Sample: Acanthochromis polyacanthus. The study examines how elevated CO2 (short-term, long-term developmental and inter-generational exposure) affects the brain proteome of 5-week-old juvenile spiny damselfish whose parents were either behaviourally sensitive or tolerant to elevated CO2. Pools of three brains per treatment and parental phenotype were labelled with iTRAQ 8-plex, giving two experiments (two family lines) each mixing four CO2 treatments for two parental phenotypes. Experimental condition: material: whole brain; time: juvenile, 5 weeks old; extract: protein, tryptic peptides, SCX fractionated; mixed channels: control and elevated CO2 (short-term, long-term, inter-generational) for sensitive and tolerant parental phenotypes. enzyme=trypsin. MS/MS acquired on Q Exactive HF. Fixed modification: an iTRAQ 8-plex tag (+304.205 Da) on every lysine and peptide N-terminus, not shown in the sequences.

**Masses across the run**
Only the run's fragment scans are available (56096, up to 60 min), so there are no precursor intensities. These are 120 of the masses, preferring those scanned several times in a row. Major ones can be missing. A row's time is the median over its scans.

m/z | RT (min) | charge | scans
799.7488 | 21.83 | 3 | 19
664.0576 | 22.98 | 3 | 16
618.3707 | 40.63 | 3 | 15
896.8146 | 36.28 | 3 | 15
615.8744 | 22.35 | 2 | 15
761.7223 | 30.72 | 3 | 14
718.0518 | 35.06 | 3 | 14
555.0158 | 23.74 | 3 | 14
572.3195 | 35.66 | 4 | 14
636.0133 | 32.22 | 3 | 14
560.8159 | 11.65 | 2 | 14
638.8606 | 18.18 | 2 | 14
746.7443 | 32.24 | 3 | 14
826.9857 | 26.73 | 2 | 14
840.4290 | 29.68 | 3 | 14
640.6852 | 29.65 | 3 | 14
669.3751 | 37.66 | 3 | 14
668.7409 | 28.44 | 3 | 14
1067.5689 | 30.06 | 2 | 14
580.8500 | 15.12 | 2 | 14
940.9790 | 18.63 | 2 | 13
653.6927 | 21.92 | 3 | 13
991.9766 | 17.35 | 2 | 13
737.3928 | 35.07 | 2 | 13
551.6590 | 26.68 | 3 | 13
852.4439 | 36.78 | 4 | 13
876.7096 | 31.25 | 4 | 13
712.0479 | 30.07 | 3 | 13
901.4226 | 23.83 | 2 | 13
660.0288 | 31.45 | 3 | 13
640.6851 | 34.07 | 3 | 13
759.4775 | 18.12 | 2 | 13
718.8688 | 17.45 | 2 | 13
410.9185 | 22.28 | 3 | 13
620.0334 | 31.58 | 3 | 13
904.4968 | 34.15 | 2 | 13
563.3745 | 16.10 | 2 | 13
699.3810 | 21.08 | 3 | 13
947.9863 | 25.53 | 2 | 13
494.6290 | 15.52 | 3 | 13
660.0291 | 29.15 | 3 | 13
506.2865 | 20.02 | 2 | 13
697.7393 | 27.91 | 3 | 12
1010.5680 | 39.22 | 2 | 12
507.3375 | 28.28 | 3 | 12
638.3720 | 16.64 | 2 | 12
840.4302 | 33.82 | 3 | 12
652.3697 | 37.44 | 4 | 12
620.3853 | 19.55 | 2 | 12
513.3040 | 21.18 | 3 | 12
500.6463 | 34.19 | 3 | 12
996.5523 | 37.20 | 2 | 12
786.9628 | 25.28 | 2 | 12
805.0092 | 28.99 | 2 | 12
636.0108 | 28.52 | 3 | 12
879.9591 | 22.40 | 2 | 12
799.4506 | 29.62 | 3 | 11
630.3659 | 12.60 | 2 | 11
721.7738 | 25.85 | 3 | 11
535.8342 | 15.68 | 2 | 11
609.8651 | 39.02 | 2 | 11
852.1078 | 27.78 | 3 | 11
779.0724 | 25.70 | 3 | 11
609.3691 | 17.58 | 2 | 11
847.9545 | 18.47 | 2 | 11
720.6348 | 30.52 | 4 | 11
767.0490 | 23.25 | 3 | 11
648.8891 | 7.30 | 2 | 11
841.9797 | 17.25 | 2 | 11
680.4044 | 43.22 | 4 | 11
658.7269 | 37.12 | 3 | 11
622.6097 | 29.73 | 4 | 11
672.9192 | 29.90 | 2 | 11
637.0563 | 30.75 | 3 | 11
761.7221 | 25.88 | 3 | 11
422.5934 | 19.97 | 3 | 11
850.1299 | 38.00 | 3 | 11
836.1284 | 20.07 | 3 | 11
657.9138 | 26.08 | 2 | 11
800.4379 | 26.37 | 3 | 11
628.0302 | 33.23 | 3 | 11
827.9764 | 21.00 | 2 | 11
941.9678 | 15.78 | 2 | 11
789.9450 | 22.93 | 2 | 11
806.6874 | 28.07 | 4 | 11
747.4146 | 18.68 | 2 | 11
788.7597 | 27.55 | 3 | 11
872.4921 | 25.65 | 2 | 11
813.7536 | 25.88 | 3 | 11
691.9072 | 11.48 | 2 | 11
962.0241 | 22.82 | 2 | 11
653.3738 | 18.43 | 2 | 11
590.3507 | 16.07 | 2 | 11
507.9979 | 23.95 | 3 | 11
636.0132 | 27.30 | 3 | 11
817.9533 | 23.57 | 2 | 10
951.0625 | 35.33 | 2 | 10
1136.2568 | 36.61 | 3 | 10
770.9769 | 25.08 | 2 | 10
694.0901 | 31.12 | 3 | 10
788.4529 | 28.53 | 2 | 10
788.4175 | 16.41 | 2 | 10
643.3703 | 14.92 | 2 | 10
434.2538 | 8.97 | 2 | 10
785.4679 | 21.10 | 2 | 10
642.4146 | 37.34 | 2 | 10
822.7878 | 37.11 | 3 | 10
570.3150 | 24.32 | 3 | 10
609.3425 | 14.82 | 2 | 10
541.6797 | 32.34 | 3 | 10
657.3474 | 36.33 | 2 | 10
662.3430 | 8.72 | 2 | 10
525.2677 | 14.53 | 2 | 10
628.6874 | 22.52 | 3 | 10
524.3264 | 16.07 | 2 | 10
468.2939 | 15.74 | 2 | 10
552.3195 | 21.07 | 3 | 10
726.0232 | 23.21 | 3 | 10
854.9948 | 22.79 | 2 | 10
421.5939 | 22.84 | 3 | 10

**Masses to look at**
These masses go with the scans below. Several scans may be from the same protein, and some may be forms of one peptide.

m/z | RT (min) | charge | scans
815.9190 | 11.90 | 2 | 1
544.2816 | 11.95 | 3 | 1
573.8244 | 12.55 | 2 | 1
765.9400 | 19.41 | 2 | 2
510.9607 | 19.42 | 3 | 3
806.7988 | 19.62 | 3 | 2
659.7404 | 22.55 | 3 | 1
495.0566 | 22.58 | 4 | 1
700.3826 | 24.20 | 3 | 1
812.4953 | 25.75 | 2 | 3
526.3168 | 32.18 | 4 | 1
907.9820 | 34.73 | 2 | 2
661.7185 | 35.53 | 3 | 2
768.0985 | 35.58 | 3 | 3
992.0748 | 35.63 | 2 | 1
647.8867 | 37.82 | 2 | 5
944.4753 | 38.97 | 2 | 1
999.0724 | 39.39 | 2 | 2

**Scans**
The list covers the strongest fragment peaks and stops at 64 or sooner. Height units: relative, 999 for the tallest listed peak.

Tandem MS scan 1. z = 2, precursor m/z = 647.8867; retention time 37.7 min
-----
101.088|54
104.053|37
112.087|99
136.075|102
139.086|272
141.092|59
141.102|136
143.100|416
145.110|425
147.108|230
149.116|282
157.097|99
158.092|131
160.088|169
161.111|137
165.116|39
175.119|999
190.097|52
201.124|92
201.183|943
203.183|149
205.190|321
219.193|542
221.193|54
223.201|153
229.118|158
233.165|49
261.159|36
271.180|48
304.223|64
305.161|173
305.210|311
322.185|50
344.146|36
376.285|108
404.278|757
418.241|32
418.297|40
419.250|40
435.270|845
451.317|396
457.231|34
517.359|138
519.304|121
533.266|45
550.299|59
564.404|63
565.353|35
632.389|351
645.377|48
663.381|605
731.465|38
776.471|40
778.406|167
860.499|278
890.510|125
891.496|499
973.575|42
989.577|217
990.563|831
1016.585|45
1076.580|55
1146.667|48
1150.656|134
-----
Sequences that fit: {"VLDLDLFR": "very strong"}
What each peak is:
| m/z | ion |
|---|---|
| 112.09 | imm R-NH3 |
| 158.09 | y1-NH3 |
| 175.12 | y1 |
| 201.12 | internal-LD-CO |
| 229.12 | internal-LD |
| 233.17 | internal-LF-CO |
| 261.16 | internal-LF |
| 305.16 | y2-NH3 |
| 305.21 | intact tag |
| 322.19 | y2 |
| 344.15 | internal-DLD |
| 376.29 | a1 |
| 404.28 | b1 |
| 418.24 | y3-NH3 |
| 435.27 | y3 |
| 517.36 | b2 |
| 533.27 | y4-NH3 |
| 550.30 | y4 |
| 632.39 | b3 |
| 645.38 | y5-H2O |
| 663.38 | y5 |
| 778.41 | y6 |
| 860.50 | b5 |
| 891.50 | y7 |
| 973.58 | b6 |

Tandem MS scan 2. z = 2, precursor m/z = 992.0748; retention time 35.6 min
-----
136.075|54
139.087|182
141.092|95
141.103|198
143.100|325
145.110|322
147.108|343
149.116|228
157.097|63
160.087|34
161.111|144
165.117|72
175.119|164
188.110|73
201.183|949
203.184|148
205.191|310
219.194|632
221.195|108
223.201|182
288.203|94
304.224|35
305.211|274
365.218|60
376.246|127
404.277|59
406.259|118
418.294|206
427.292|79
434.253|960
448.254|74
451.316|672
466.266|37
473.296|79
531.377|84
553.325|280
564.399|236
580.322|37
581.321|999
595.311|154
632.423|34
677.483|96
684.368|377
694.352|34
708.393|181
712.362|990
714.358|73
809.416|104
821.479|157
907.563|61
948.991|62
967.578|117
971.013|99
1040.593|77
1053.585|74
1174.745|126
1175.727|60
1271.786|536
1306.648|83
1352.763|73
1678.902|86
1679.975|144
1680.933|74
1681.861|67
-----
Sequences that fit: {"EFMPPGLTEIIK": "very strong"}
What each peak is:
| m/z | ion |
|---|---|
| 305.21 | intact tag |
| 365.22 | internal-PPGL |
| 406.26 | a1 |
| 434.25 | b1 |
| 451.32 | y1 |
| 466.27 | internal-PPGLT |
| 553.33 | a2 |
| 564.40 | y2 |
| 581.32 | b2 |
| 677.48 | y3 |
| 684.37 | a3 |
| 694.35 | b3-H2O |
| 712.36 | b3 |
| 809.42 | b4 |
| 907.56 | y5 |
| 1271.79 | y9 |
| 1306.65 | b9 |

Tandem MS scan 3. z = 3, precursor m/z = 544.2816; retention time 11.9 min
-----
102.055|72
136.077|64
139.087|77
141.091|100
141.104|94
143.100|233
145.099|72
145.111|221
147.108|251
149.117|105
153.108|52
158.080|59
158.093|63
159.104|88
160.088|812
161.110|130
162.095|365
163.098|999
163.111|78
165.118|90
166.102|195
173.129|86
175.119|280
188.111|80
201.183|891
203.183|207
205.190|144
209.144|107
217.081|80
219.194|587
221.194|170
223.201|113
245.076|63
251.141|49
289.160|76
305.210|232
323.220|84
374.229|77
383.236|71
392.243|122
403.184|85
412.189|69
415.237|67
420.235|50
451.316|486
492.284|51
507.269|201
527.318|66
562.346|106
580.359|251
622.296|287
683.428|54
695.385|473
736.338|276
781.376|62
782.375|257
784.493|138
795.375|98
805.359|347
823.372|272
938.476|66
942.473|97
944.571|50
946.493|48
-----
Sequences that fit: {"SDDNSIDEK": "very strong"}
What each peak is:
| m/z | ion |
|---|---|
| 102.06 | imm E |
| 305.21 | intact tag |
| 392.24 | b1 |
| 451.32 | y1 |
| 507.27 | b2 |
| 562.35 | y2-H2O |
| 580.36 | y2 |
| 622.30 | b3 |
| 695.39 | y3 |
| 736.34 | b4 |
| 795.38 | a5 |
| 805.36 | b5-H2O |
| 823.37 | b5 |

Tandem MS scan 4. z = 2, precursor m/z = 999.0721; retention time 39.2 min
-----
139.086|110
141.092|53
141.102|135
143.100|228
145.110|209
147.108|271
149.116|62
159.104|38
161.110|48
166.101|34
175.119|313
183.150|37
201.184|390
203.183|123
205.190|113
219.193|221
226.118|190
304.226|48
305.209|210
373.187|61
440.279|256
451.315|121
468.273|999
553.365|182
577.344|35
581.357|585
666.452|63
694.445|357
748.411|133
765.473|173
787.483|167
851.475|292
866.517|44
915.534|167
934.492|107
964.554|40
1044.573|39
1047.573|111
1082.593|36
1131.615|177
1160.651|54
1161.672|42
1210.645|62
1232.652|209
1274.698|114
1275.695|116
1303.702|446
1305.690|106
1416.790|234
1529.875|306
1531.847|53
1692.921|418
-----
Sequences that fit: {"YLIATSEQPIAAFLR": "very strong"}
What each peak is:
| m/z | ion |
|---|---|
| 175.12 | y1 |
| 226.12 | internal-QP |
| 305.21 | intact tag |
| 440.28 | a1 |
| 468.27 | b1 |
| 553.37 | a2 |
| 577.34 | y5 |
| 581.36 | b2 |
| 666.45 | a3 |
| 694.45 | b3 |
| 765.47 | b4 |
| 787.48 | y7 |
| 866.52 | b5 |
| 915.53 | y8 |
| 1044.57 | y9 |
| 1082.59 | b7 |
| 1131.62 | y10 |
| 1210.65 | b8 |
| 1232.65 | y11 |
| 1303.70 | y12 |
| 1416.79 | y13 |
| 1529.88 | y14 |
| 1692.92 | b13-NH3 |

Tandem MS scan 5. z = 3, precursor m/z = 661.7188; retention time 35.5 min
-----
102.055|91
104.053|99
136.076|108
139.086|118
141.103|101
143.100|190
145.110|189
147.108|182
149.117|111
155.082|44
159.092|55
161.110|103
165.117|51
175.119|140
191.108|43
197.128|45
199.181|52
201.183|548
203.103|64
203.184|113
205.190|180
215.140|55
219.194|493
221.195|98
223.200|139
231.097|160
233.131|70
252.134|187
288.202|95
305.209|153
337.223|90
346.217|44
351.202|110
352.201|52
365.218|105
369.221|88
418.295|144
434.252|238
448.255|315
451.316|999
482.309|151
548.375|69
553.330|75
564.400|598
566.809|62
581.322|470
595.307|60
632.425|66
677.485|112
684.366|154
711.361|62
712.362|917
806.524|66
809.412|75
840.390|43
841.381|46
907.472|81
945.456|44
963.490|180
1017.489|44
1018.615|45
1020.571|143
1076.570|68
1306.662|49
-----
Same neutral mass as scan 2, at another charge and at about the same time. The peaks in common include scan 2's b1, b2, b3, b4, b9, y1, y2 and y3.
Sequences that fit: {"EFMPPGLTEIIK": "very strong"}
What each peak is:
| m/z | ion |
|---|---|
| 102.06 | imm E |
| 104.05 | imm M |
| 155.08 | internal-PG |
| 197.13 | internal-LT-H2O |
| 203.10 | internal-TE-CO |
| 215.14 | internal-LT |
| 231.10 | internal-TE |
| 252.13 | internal-PPG |
| 305.21 | intact tag |
| 365.22 | internal-PPGL |
| 434.25 | b1 |
| 451.32 | y1 |
| 553.33 | a2 |
| 564.40 | y2 |
| 581.32 | b2 |
| 595.31 | internal-PPGLTE |
| 677.49 | y3 |
| 684.37 | a3 |
| 712.36 | b3 |
| 806.52 | y4 |
| 809.41 | b4 |
| 963.49 | b6 |
| 1076.57 | b7 |
| 1306.66 | b9 |

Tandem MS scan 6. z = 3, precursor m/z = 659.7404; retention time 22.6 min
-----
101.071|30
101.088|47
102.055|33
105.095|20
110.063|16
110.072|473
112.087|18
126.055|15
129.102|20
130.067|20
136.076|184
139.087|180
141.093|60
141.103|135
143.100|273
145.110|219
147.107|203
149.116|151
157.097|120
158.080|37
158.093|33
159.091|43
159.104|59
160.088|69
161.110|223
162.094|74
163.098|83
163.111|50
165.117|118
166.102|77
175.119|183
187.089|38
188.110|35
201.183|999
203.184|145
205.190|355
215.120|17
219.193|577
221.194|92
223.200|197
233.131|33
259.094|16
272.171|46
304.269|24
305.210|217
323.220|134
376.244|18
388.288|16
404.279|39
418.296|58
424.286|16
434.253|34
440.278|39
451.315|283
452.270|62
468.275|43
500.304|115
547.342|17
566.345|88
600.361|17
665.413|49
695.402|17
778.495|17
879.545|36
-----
Sequences that fit: {"FKDVTLVDK": "strong"}
What each peak is:
| m/z | ion |
|---|---|
| 305.21 | intact tag |
| 424.29 | a1 |
| 440.28 | y5²⁺ |
| 451.32 | y1 |
| 500.30 | b3²⁺ |
| 566.35 | y2 |
| 600.36 | b5²⁺ |
| 665.41 | y3 |
| 778.50 | y4 |
| 879.55 | y5 |

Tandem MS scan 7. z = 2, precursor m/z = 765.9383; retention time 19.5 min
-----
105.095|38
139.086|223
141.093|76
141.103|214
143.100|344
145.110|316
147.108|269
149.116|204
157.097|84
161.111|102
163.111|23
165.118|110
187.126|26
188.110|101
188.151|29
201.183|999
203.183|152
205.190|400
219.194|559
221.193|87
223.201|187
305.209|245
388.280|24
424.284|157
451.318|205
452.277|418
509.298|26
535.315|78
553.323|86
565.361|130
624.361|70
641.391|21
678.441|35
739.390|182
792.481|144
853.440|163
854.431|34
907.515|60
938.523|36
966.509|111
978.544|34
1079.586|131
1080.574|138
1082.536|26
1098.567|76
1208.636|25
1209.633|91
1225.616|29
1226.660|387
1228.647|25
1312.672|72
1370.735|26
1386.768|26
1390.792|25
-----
Sequences that fit: {"FTADNLNK": "very strong"}
What each peak is:
| m/z | ion |
|---|---|
| 305.21 | intact tag |
| 424.28 | a1 |
| 451.32 | y1 |
| 452.28 | b1 |
| 535.32 | b2-H2O |
| 553.32 | b2 |
| 565.36 | y2 |
| 624.36 | b3 |
| 678.44 | y3 |
| 739.39 | b4 |
| 792.48 | y4 |
| 853.44 | b5 |
| 907.52 | y5 |
| 938.52 | a6 |
| 966.51 | b6 |
| 978.54 | y6 |
| 1079.59 | y7 |
| 1080.57 | b7 |

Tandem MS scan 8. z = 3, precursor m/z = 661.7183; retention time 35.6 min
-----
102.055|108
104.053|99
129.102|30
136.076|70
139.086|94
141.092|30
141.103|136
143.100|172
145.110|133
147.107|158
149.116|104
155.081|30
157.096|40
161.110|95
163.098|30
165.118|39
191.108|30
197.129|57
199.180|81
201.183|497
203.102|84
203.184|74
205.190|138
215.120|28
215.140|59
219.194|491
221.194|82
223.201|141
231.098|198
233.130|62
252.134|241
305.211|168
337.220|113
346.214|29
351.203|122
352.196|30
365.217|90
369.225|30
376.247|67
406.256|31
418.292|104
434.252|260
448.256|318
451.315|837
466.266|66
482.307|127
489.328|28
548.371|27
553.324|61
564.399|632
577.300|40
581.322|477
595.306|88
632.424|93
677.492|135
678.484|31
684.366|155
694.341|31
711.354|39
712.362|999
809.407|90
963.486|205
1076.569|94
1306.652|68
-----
The same precursor as scan 5 and at about the same time. The peaks in common include that scan's b3, b4, b6, b7, b9, y1, y2 and y3.
Sequences that fit: {"EFMPPGLTEIIK": "very strong"}
What each peak is:
| m/z | ion |
|---|---|
| 102.06 | imm E |
| 104.05 | imm M |
| 155.08 | internal-PG |
| 197.13 | internal-LT-H2O |
| 203.10 | internal-TE-CO |
| 215.14 | internal-LT |
| 231.10 | internal-TE |
| 252.13 | internal-PPG |
| 305.21 | intact tag |
| 365.22 | internal-PPGL |
| 406.26 | a1 |
| 434.25 | b1 |
| 451.32 | y1 |
| 466.27 | internal-PPGLT |
| 553.32 | a2 |
| 564.40 | y2 |
| 581.32 | b2 |
| 595.31 | internal-PPGLTE |
| 677.49 | y3 |
| 684.37 | a3 |
| 694.34 | b3-H2O |
| 712.36 | b3 |
| 809.41 | b4 |
| 963.49 | b6 |
| 1076.57 | b7 |
| 1306.65 | b9 |

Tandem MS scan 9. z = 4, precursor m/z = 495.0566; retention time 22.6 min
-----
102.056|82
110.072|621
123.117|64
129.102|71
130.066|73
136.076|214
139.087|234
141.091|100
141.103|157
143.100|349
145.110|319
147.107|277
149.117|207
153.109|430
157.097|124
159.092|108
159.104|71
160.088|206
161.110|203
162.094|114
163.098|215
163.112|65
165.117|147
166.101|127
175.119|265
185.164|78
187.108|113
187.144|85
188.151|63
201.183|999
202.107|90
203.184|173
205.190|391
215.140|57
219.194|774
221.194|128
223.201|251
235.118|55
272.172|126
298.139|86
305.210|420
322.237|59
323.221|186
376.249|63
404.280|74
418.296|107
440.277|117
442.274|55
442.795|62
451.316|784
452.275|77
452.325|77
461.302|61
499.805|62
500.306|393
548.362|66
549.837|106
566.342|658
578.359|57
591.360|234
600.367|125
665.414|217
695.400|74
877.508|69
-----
The same neutral mass as scan 6, in a different charge state and at about the same time. Shared peaks include that scan's b3²⁺, b5²⁺, y1, y2, y3 and y5²⁺.
Sequences that fit: {"FKDVTLVDK": "very strong"}
What each peak is:
| m/z | ion |
|---|---|
| 305.21 | intact tag |
| 440.28 | y5²⁺ |
| 442.80 | b2²⁺ |
| 451.32 | y1 |
| 452.28 | b1 |
| 500.31 | b3²⁺ |
| 549.84 | b4²⁺ |
| 566.34 | y2 |
| 591.36 | b5-H2O²⁺ |
| 600.37 | b5²⁺ |
| 665.41 | y3 |

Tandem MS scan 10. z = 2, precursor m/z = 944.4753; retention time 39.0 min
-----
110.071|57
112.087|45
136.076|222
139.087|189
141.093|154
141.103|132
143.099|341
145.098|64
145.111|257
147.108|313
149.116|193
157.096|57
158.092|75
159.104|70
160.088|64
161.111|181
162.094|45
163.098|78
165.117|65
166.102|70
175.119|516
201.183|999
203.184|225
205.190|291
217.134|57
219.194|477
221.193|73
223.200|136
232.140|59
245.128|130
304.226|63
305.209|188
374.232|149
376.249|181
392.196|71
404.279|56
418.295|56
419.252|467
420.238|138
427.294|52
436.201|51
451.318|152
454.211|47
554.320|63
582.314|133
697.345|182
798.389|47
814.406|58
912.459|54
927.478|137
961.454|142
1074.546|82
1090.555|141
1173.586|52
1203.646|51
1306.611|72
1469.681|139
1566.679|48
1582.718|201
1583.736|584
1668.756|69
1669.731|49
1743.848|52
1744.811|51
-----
Sequences that fit: {"NYTMLYTPFFMR": "very strong"}
What each peak is:
| m/z | ion |
|---|---|
| 112.09 | imm R-NH3 |
| 136.08 | imm Y |
| 158.09 | y1-NH3 |
| 175.12 | y1 |
| 305.21 | intact tag |
| 392.20 | internal-PFF |
| 419.25 | b1 |
| 436.20 | y3-NH3 |
| 554.32 | a2 |
| 582.31 | b2 |
| 697.35 | y5 |
| 798.39 | y6 |
| 814.41 | b4 |
| 927.48 | b5 |
| 961.45 | y7 |
| 1074.55 | y8 |
| 1090.56 | b6 |
| 1173.59 | b7-H2O |
| 1306.61 | y10 |
| 1469.68 | y11 |

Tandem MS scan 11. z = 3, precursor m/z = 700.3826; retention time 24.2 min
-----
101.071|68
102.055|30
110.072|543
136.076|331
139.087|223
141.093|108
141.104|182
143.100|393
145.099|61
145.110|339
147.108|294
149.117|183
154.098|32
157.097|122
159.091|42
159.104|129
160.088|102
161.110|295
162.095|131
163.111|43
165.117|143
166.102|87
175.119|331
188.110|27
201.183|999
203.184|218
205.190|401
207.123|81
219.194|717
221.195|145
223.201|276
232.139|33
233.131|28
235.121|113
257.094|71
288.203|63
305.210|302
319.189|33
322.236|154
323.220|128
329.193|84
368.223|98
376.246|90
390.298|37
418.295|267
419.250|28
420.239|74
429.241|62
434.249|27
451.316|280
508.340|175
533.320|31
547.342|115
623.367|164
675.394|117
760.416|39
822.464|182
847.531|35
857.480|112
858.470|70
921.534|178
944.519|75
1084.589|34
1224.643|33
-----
Sequences that fit: {"IEQFVYASPHDGK": "very strong"}
What each peak is:
| m/z | ion |
|---|---|
| 101.07 | imm Q |
| 102.06 | imm E |
| 110.07 | imm H |
| 136.08 | imm Y |
| 305.21 | intact tag |
| 390.30 | a1 |
| 418.30 | b1 |
| 420.24 | y5-H2O²⁺ |
| 429.24 | y5²⁺ |
| 451.32 | y1 |
| 508.34 | y2 |
| 547.34 | b2 |
| 623.37 | y3 |
| 675.39 | b3 |
| 760.42 | y4 |
| 822.46 | b4 |
| 857.48 | y5 |
| 921.53 | b5 |
| 944.52 | y6 |
| 1084.59 | b6 |
| 1224.64 | b8-H2O |

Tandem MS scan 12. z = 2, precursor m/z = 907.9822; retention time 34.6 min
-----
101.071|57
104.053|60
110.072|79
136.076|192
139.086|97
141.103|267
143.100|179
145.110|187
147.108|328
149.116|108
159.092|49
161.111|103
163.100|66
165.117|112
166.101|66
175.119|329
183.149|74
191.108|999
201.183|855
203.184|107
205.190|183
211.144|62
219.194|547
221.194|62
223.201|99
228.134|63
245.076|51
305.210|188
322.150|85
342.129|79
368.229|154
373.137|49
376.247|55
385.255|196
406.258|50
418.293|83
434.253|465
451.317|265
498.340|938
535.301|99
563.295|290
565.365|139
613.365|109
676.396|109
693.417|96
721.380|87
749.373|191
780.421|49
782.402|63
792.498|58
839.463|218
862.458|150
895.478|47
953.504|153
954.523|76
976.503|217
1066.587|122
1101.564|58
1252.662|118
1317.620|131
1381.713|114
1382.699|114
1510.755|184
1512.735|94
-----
Sequences that fit: {"EEWLNPEDLPIR": "very strong"}
What each peak is:
| m/z | ion |
|---|---|
| 159.09 | imm W |
| 175.12 | y1 |
| 305.21 | intact tag |
| 342.13 | internal-PED |
| 368.23 | y3-NH3 |
| 385.26 | y3 |
| 406.26 | a1 |
| 434.25 | b1 |
| 498.34 | y4 |
| 535.30 | a2 |
| 563.30 | b2 |
| 613.37 | y5 |
| 721.38 | a3 |
| 749.37 | b3 |
| 839.46 | y7 |
| 862.46 | b4 |
| 953.50 | y8 |
| 976.50 | b5 |
| 1066.59 | y9 |
| 1252.66 | y10 |
| 1317.62 | b8 |
| 1381.71 | y11 |
| 1510.76 | b10-NH3 |

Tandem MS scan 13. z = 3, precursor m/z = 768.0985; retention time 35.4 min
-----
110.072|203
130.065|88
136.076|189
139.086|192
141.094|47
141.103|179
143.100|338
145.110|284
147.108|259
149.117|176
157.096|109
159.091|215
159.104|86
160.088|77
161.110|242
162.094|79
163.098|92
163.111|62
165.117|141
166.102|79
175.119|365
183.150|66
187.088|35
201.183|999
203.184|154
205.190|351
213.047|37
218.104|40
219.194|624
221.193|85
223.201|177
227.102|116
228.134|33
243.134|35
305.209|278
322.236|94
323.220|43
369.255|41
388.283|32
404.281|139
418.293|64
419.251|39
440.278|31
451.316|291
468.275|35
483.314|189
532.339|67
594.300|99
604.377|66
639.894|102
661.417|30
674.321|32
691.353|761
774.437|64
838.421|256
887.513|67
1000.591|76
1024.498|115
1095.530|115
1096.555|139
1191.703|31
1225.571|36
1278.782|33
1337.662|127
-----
Sequences that fit: {"KLDLEAWFPGSGAFR": "very strong"}
What each peak is:
| m/z | ion |
|---|---|
| 159.09 | imm W |
| 175.12 | y1 |
| 369.26 | b1²⁺ |
| 483.31 | b3²⁺ |
| 594.30 | y6 |
| 604.38 | b5²⁺ |
| 639.89 | b6²⁺ |
| 674.32 | y7-NH3 |
| 691.35 | y7 |
| 838.42 | y8 |
| 1024.50 | y9 |
| 1095.53 | y10 |
| 1278.78 | b6 |
| 1337.66 | y12 |

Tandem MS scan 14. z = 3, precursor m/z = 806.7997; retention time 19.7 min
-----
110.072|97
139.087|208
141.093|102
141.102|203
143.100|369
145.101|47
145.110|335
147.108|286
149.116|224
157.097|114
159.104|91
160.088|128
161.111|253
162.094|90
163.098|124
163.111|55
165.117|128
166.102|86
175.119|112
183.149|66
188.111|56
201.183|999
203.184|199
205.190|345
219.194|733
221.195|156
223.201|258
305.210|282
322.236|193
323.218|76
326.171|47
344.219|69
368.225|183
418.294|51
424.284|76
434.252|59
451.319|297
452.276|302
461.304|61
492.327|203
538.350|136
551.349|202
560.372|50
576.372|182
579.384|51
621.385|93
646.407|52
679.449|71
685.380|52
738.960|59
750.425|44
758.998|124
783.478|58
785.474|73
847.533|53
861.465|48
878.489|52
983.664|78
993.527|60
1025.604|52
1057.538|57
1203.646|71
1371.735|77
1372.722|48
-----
Sequences that fit: {"FVKPAPIDQEM[Oxidation]SK": "very strong"}
What each peak is:
| m/z | ion |
|---|---|
| 305.21 | intact tag |
| 424.28 | a1 |
| 451.32 | y1 |
| 452.28 | b1 |
| 492.33 | b3²⁺ |
| 538.35 | y2 |
| 551.35 | b2 |
| 576.37 | b5²⁺ |
| 621.39 | y3-CH4SO |
| 685.38 | y3 |
| 738.96 | b8²⁺ |
| 750.43 | y4-CH4SO |
| 878.49 | y5-CH4SO |
| 1203.65 | y8-CH4SO |
| 1371.74 | y10-CH4SO |

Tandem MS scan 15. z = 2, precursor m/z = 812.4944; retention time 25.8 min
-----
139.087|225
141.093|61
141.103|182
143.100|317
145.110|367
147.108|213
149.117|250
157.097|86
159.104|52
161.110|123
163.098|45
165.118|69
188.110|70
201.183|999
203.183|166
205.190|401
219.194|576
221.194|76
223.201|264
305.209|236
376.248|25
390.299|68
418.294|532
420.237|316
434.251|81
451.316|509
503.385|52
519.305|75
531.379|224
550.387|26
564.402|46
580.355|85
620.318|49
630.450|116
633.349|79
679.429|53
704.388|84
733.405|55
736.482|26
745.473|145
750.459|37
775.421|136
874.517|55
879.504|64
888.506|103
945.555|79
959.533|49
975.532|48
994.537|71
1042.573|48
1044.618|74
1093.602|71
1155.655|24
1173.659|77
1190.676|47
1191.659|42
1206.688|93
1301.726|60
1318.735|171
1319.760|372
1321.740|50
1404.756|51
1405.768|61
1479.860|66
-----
Sequences that fit: {"LLVDEAVEK": "very strong"}
What each peak is:
| m/z | ion |
|---|---|
| 305.21 | intact tag |
| 390.30 | a1 |
| 418.29 | b1 |
| 451.32 | y1 |
| 503.39 | a2 |
| 531.38 | b2 |
| 580.36 | y2 |
| 630.45 | b3 |
| 679.43 | y3 |
| 745.47 | b4 |
| 750.46 | y4 |
| 874.52 | b5 |
| 879.50 | y5 |
| 945.56 | b6 |
| 994.54 | y6 |
| 1044.62 | b7 |
| 1093.60 | y7 |
| 1155.66 | b8-H2O |
| 1173.66 | b8 |
| 1206.69 | y8 |

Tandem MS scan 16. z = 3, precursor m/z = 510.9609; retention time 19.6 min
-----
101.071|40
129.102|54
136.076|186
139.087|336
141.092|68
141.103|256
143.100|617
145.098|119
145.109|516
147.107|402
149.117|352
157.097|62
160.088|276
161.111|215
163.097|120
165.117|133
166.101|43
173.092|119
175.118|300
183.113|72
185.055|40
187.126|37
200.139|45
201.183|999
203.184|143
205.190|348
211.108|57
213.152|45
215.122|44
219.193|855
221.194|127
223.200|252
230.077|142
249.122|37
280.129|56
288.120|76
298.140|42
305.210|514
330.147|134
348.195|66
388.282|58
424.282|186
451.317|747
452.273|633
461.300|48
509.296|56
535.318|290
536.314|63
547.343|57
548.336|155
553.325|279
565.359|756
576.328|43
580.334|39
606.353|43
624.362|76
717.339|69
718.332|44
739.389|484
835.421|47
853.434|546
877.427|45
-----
The same neutral mass as scan 7, at another charge and at about the same time. The peaks in common include that scan's b1, b2, b3, b4, b5, y1 and y2.
Sequences that fit: {"FTADNLNK": "very strong"}
What each peak is:
| m/z | ion |
|---|---|
| 288.12 | internal-TAD |
| 305.21 | intact tag |
| 424.28 | a1 |
| 451.32 | y1 |
| 452.27 | b1 |
| 535.32 | b2-H2O |
| 548.34 | y2-NH3 |
| 553.33 | b2 |
| 565.36 | y2 |
| 606.35 | b3-H2O |
| 624.36 | b3 |
| 739.39 | b4 |
| 835.42 | b5-H2O |
| 853.43 | b5 |

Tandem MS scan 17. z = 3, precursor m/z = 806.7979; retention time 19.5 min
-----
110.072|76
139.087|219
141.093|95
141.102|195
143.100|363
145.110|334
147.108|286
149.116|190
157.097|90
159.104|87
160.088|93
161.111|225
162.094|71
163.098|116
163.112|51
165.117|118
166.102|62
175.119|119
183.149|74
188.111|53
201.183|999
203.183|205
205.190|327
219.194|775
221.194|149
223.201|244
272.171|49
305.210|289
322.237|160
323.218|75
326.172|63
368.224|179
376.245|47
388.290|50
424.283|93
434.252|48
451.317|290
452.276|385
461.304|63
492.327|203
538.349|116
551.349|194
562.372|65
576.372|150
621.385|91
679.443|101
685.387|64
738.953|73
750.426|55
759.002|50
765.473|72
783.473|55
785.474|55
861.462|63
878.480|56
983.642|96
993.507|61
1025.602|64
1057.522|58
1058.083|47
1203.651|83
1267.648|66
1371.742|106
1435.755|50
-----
The same precursor as scan 14 and at about the same time. Shared peaks include scan 14's b1, b2, b3²⁺, b5²⁺, b8²⁺, y1, y2 and y3.
Sequences that fit: {"FVKPAPIDQEM[Oxidation]SK": "very strong"}
What each peak is:
| m/z | ion |
|---|---|
| 305.21 | intact tag |
| 424.28 | a1 |
| 451.32 | y1 |
| 452.28 | b1 |
| 492.33 | b3²⁺ |
| 538.35 | y2 |
| 551.35 | b2 |
| 576.37 | b5²⁺ |
| 621.39 | y3-CH4SO |
| 685.39 | y3 |
| 738.95 | b8²⁺ |
| 750.43 | y4-CH4SO |
| 983.64 | b3 |
| 993.51 | y6-CH4SO |
| 1203.65 | y8-CH4SO |
| 1267.65 | y8 |
| 1371.74 | y10-CH4SO |

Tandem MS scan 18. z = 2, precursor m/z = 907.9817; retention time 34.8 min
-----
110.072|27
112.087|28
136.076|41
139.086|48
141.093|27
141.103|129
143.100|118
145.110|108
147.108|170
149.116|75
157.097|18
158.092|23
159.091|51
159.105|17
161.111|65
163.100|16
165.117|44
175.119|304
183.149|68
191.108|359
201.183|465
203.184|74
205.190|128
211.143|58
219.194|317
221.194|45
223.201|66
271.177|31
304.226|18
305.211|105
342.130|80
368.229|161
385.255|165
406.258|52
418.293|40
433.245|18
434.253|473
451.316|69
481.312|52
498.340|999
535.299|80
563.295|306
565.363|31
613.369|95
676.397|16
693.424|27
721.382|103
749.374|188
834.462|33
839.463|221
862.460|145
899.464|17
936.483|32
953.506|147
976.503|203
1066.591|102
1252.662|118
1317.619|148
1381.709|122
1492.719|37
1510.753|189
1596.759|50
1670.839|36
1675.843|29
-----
Same precursor as scan 12 and at about the same time. Recurring here: scan 12's y3, y4, y5, y7, y8, y9, y10 and y11.
Sequences that fit: {"EEWLNPEDLPIR": "very strong"}
What each peak is:
| m/z | ion |
|---|---|
| 112.09 | imm R-NH3 |
| 158.09 | y1-NH3 |
| 159.09 | imm W |
| 175.12 | y1 |
| 183.15 | internal-LP-CO |
| 211.14 | internal-LP |
| 271.18 | y2-NH3 |
| 305.21 | intact tag |
| 342.13 | internal-PED |
| 368.23 | y3-NH3 |
| 385.26 | y3 |
| 406.26 | a1 |
| 434.25 | b1 |
| 481.31 | y4-NH3 |
| 498.34 | y4 |
| 535.30 | a2 |
| 563.30 | b2 |
| 613.37 | y5 |
| 721.38 | a3 |
| 749.37 | b3 |
| 834.46 | a4 |
| 839.46 | y7 |
| 862.46 | b4 |
| 899.46 | precursor-NH3²⁺ |
| 936.48 | y8-NH3 |
| 953.51 | y8 |
| 976.50 | b5 |
| 1066.59 | y9 |
| 1252.66 | y10 |
| 1317.62 | b8 |
| 1381.71 | y11 |
| 1510.75 | b10-NH3 |

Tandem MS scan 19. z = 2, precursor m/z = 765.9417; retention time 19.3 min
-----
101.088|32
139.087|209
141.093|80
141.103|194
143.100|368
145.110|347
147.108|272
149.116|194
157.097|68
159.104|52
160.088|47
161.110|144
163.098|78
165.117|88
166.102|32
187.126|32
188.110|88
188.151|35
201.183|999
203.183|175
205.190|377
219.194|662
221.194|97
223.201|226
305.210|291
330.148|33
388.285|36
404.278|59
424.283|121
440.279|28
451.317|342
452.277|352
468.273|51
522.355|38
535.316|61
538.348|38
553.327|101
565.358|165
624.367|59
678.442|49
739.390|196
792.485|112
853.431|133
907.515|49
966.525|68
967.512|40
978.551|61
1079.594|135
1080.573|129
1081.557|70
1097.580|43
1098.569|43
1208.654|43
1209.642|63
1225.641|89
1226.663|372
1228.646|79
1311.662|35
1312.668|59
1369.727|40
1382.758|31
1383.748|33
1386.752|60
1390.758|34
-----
The same precursor as scan 7 and at about the same time. The peaks in common include scan 7's b7, y1, y2, y3, y4, y5, y6 and y7.
Sequences that fit: {"FTADNLNK": "very strong"}
What each peak is:
| m/z | ion |
|---|---|
| 305.21 | intact tag |
| 424.28 | a1 |
| 451.32 | y1 |
| 452.28 | b1 |
| 535.32 | b2-H2O |
| 553.33 | b2 |
| 565.36 | y2 |
| 624.37 | b3 |
| 678.44 | y3 |
| 739.39 | b4 |
| 792.49 | y4 |
| 853.43 | b5 |
| 907.52 | y5 |
| 966.53 | b6 |
| 978.55 | y6 |
| 1079.59 | y7 |
| 1080.57 | b7 |

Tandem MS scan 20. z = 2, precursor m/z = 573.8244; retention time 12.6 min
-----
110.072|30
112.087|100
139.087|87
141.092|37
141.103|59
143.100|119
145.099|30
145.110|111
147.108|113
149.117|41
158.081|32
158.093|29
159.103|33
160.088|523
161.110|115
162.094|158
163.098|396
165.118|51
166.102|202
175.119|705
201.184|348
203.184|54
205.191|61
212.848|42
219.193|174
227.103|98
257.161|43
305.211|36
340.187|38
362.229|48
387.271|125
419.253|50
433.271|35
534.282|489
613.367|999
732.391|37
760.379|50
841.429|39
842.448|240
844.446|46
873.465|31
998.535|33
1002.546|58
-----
Sequences that fit: {"GGDPEIVR": "very strong"}
What each peak is:
| m/z | ion |
|---|---|
| 112.09 | imm R-NH3 |
| 158.09 | y1-NH3 |
| 175.12 | y1 |
| 227.10 | internal-PE |
| 257.16 | y2-NH3 |
| 305.21 | intact tag |
| 340.19 | internal-PEI |
| 362.23 | b1 |
| 387.27 | y3 |
| 419.25 | b2 |
| 534.28 | b3 |
| 613.37 | y5 |
| 760.38 | b5 |
| 873.47 | b6 |

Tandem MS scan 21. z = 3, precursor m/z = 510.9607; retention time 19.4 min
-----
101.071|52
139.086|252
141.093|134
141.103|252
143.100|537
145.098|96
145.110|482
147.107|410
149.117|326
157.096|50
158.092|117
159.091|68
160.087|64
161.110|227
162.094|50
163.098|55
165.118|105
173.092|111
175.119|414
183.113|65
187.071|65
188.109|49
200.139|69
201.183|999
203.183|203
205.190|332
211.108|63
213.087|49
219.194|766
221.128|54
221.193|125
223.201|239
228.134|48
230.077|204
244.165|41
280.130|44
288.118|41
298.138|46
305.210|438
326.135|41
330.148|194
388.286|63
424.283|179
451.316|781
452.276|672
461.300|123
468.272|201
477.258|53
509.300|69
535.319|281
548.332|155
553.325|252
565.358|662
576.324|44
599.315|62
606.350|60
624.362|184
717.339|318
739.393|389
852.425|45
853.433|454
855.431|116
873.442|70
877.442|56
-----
Same precursor as scan 16 and at about the same time. The peaks in common include scan 16's b1, b2, b3, b4, b5, y1 and y2.
Sequences that fit: {"FTADNLNK": "very strong"}
What each peak is:
| m/z | ion |
|---|---|
| 288.12 | internal-TAD |
| 305.21 | intact tag |
| 424.28 | a1 |
| 451.32 | y1 |
| 452.28 | b1 |
| 535.32 | b2-H2O |
| 548.33 | y2-NH3 |
| 553.33 | b2 |
| 565.36 | y2 |
| 606.35 | b3-H2O |
| 624.36 | b3 |
| 739.39 | b4 |
| 853.43 | b5 |

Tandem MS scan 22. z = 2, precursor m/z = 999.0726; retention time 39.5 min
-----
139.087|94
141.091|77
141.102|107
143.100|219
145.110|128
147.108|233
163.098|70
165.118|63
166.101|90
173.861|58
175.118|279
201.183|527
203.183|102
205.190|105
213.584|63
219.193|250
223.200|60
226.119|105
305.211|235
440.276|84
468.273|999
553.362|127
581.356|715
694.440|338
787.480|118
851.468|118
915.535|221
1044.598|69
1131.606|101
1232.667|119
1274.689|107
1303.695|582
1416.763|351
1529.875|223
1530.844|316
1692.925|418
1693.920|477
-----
Same precursor as scan 4 and at about the same time. Recurring here: scan 4's y1, y7, y8, y10, y11, y12, y13 and y14.
Sequences that fit: {"YLIATSEQPIAAFLR": "very strong"}
What each peak is:
| m/z | ion |
|---|---|
| 175.12 | y1 |
| 226.12 | internal-QP |
| 305.21 | intact tag |
| 440.28 | a1 |
| 468.27 | b1 |
| 553.36 | a2 |
| 581.36 | b2 |
| 694.44 | b3 |
| 787.48 | y7 |
| 915.54 | y8 |
| 1131.61 | y10 |
| 1232.67 | y11 |
| 1303.70 | y12 |
| 1416.76 | y13 |
| 1529.88 | y14 |
| 1692.93 | b13-NH3 |
| 1693.92 | b13-NH3 13C |

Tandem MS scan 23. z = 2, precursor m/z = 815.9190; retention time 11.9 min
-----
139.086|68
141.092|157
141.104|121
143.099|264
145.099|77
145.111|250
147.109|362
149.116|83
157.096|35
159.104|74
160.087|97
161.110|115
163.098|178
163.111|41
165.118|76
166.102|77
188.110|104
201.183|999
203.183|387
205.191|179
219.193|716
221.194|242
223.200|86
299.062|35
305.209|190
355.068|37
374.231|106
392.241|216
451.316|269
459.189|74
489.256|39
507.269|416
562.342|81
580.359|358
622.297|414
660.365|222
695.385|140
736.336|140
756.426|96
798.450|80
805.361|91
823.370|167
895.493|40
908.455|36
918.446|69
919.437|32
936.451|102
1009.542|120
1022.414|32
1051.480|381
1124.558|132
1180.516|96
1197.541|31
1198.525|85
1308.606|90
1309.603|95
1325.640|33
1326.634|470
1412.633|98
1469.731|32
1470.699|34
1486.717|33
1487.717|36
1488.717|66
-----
The same neutral mass as scan 3, at another charge and at about the same time. Recurring here: scan 3's b1, b2, b3, b4, b5, y1, y2 and y3.
Sequences that fit: {"SDDNSIDEK": "very strong"}
What each peak is:
| m/z | ion |
|---|---|
| 305.21 | intact tag |
| 392.24 | b1 |
| 451.32 | y1 |
| 489.26 | b2-H2O |
| 507.27 | b2 |
| 562.34 | y2-H2O |
| 580.36 | y2 |
| 622.30 | b3 |
| 695.39 | y3 |
| 736.34 | b4 |
| 805.36 | b5-H2O |
| 823.37 | b5 |
| 895.49 | y5 |
| 908.46 | a6 |
| 918.45 | b6-H2O |
| 919.44 | b6-NH3 |
| 936.45 | b6 |
| 1009.54 | y6 |
| 1051.48 | b7 |
| 1124.56 | y7 |
| 1180.52 | b8 |

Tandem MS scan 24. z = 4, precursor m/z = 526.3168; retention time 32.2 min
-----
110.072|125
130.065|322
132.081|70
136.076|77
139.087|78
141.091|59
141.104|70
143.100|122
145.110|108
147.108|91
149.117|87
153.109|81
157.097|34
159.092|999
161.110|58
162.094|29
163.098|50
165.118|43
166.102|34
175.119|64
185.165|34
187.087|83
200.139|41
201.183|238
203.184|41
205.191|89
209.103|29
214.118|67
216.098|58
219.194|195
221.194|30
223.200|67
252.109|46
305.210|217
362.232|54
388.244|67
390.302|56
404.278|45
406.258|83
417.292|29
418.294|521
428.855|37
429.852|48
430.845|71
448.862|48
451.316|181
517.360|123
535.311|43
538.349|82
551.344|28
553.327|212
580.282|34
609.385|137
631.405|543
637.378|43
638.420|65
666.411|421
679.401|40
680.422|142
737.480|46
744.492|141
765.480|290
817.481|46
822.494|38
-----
Sequences that fit: {"IVNIVSGALNHAASK": "very strong"}
What each peak is:
| m/z | ion |
|---|---|
| 110.07 | imm H |
| 216.10 | internal-SGA |
| 305.21 | intact tag |
| 390.30 | a1 |
| 418.29 | b1 |
| 451.32 | y1 |
| 517.36 | b2 |
| 538.35 | y2 |
| 609.39 | y3 |
| 631.41 | b3 |
| 680.42 | y4 |
| 744.49 | b4 |
| 817.48 | y5 |

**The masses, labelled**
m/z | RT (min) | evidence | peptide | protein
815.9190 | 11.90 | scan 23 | SDDNSIDEK | Serine--tRNA ligase, cytoplasmic (A0A3Q1EGF7)
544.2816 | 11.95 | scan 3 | SDDNSIDEK | Serine--tRNA ligase, cytoplasmic (A0A3Q1EGF7)
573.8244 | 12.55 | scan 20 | GGDPEIVR | Serine--tRNA ligase, cytoplasmic (A0A3Q1EGF7)
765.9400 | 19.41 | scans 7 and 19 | FTADNLNK | Serine--tRNA ligase, cytoplasmic (A0A3Q1EGF7)
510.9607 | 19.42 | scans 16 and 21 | FTADNLNK | Serine--tRNA ligase, cytoplasmic (A0A3Q1EGF7)
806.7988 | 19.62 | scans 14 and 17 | FVKPAPIDQEM[Oxidation]SK | Serine--tRNA ligase, cytoplasmic (A0A3Q1EGF7)
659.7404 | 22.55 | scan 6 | FKDVTLVDK | Serine--tRNA ligase, cytoplasmic (A0A3Q1EGF7)
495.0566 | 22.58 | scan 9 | FKDVTLVDK | Serine--tRNA ligase, cytoplasmic (A0A3Q1EGF7)
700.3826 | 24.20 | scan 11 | IEQFVYASPHDGK | Serine--tRNA ligase, cytoplasmic (A0A3Q1EGF7)
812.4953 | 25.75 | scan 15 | LLVDEAVEK | Serine--tRNA ligase, cytoplasmic (A0A3Q1EGF7)
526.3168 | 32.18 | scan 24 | IVNIVSGALNHAASK | Serine--tRNA ligase, cytoplasmic (A0A3Q1EGF7)
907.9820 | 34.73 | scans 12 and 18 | EEWLNPEDLPIR | Serine--tRNA ligase, cytoplasmic (A0A3Q1EGF7)
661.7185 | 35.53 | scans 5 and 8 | EFMPPGLTEIIK | Serine--tRNA ligase, cytoplasmic (A0A3Q1EGF7)
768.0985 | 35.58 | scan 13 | KLDLEAWFPGSGAFR | Serine--tRNA ligase, cytoplasmic (A0A3Q1EGF7)
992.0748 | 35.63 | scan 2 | EFMPPGLTEIIK | Serine--tRNA ligase, cytoplasmic (A0A3Q1EGF7)
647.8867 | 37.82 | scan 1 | VLDLDLFR | Serine--tRNA ligase, cytoplasmic (A0A3Q1EGF7)
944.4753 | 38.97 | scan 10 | NYTMLYTPFFMR | Serine--tRNA ligase, cytoplasmic (A0A3Q1EGF7)
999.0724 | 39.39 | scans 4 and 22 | YLIATSEQPIAAFLR | Serine--tRNA ligase, cytoplasmic (A0A3Q1EGF7)

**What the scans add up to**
- Scans 1, 2, 3, 4, 5, 6, 7, 8, 9, 10, 11, 12, 13, 14, 15, 16, 17, 18, 19, 20, 21, 22, 23 and 24: 14 peptides of Serine--tRNA ligase, cytoplasmic (A0A3Q1EGF7). These scans cover residues 2-9, 13-20, 27-35, 48-55, 108-116, 219-230, 258-293, 324-336, 361-390 and 458-482 of its 516 residues.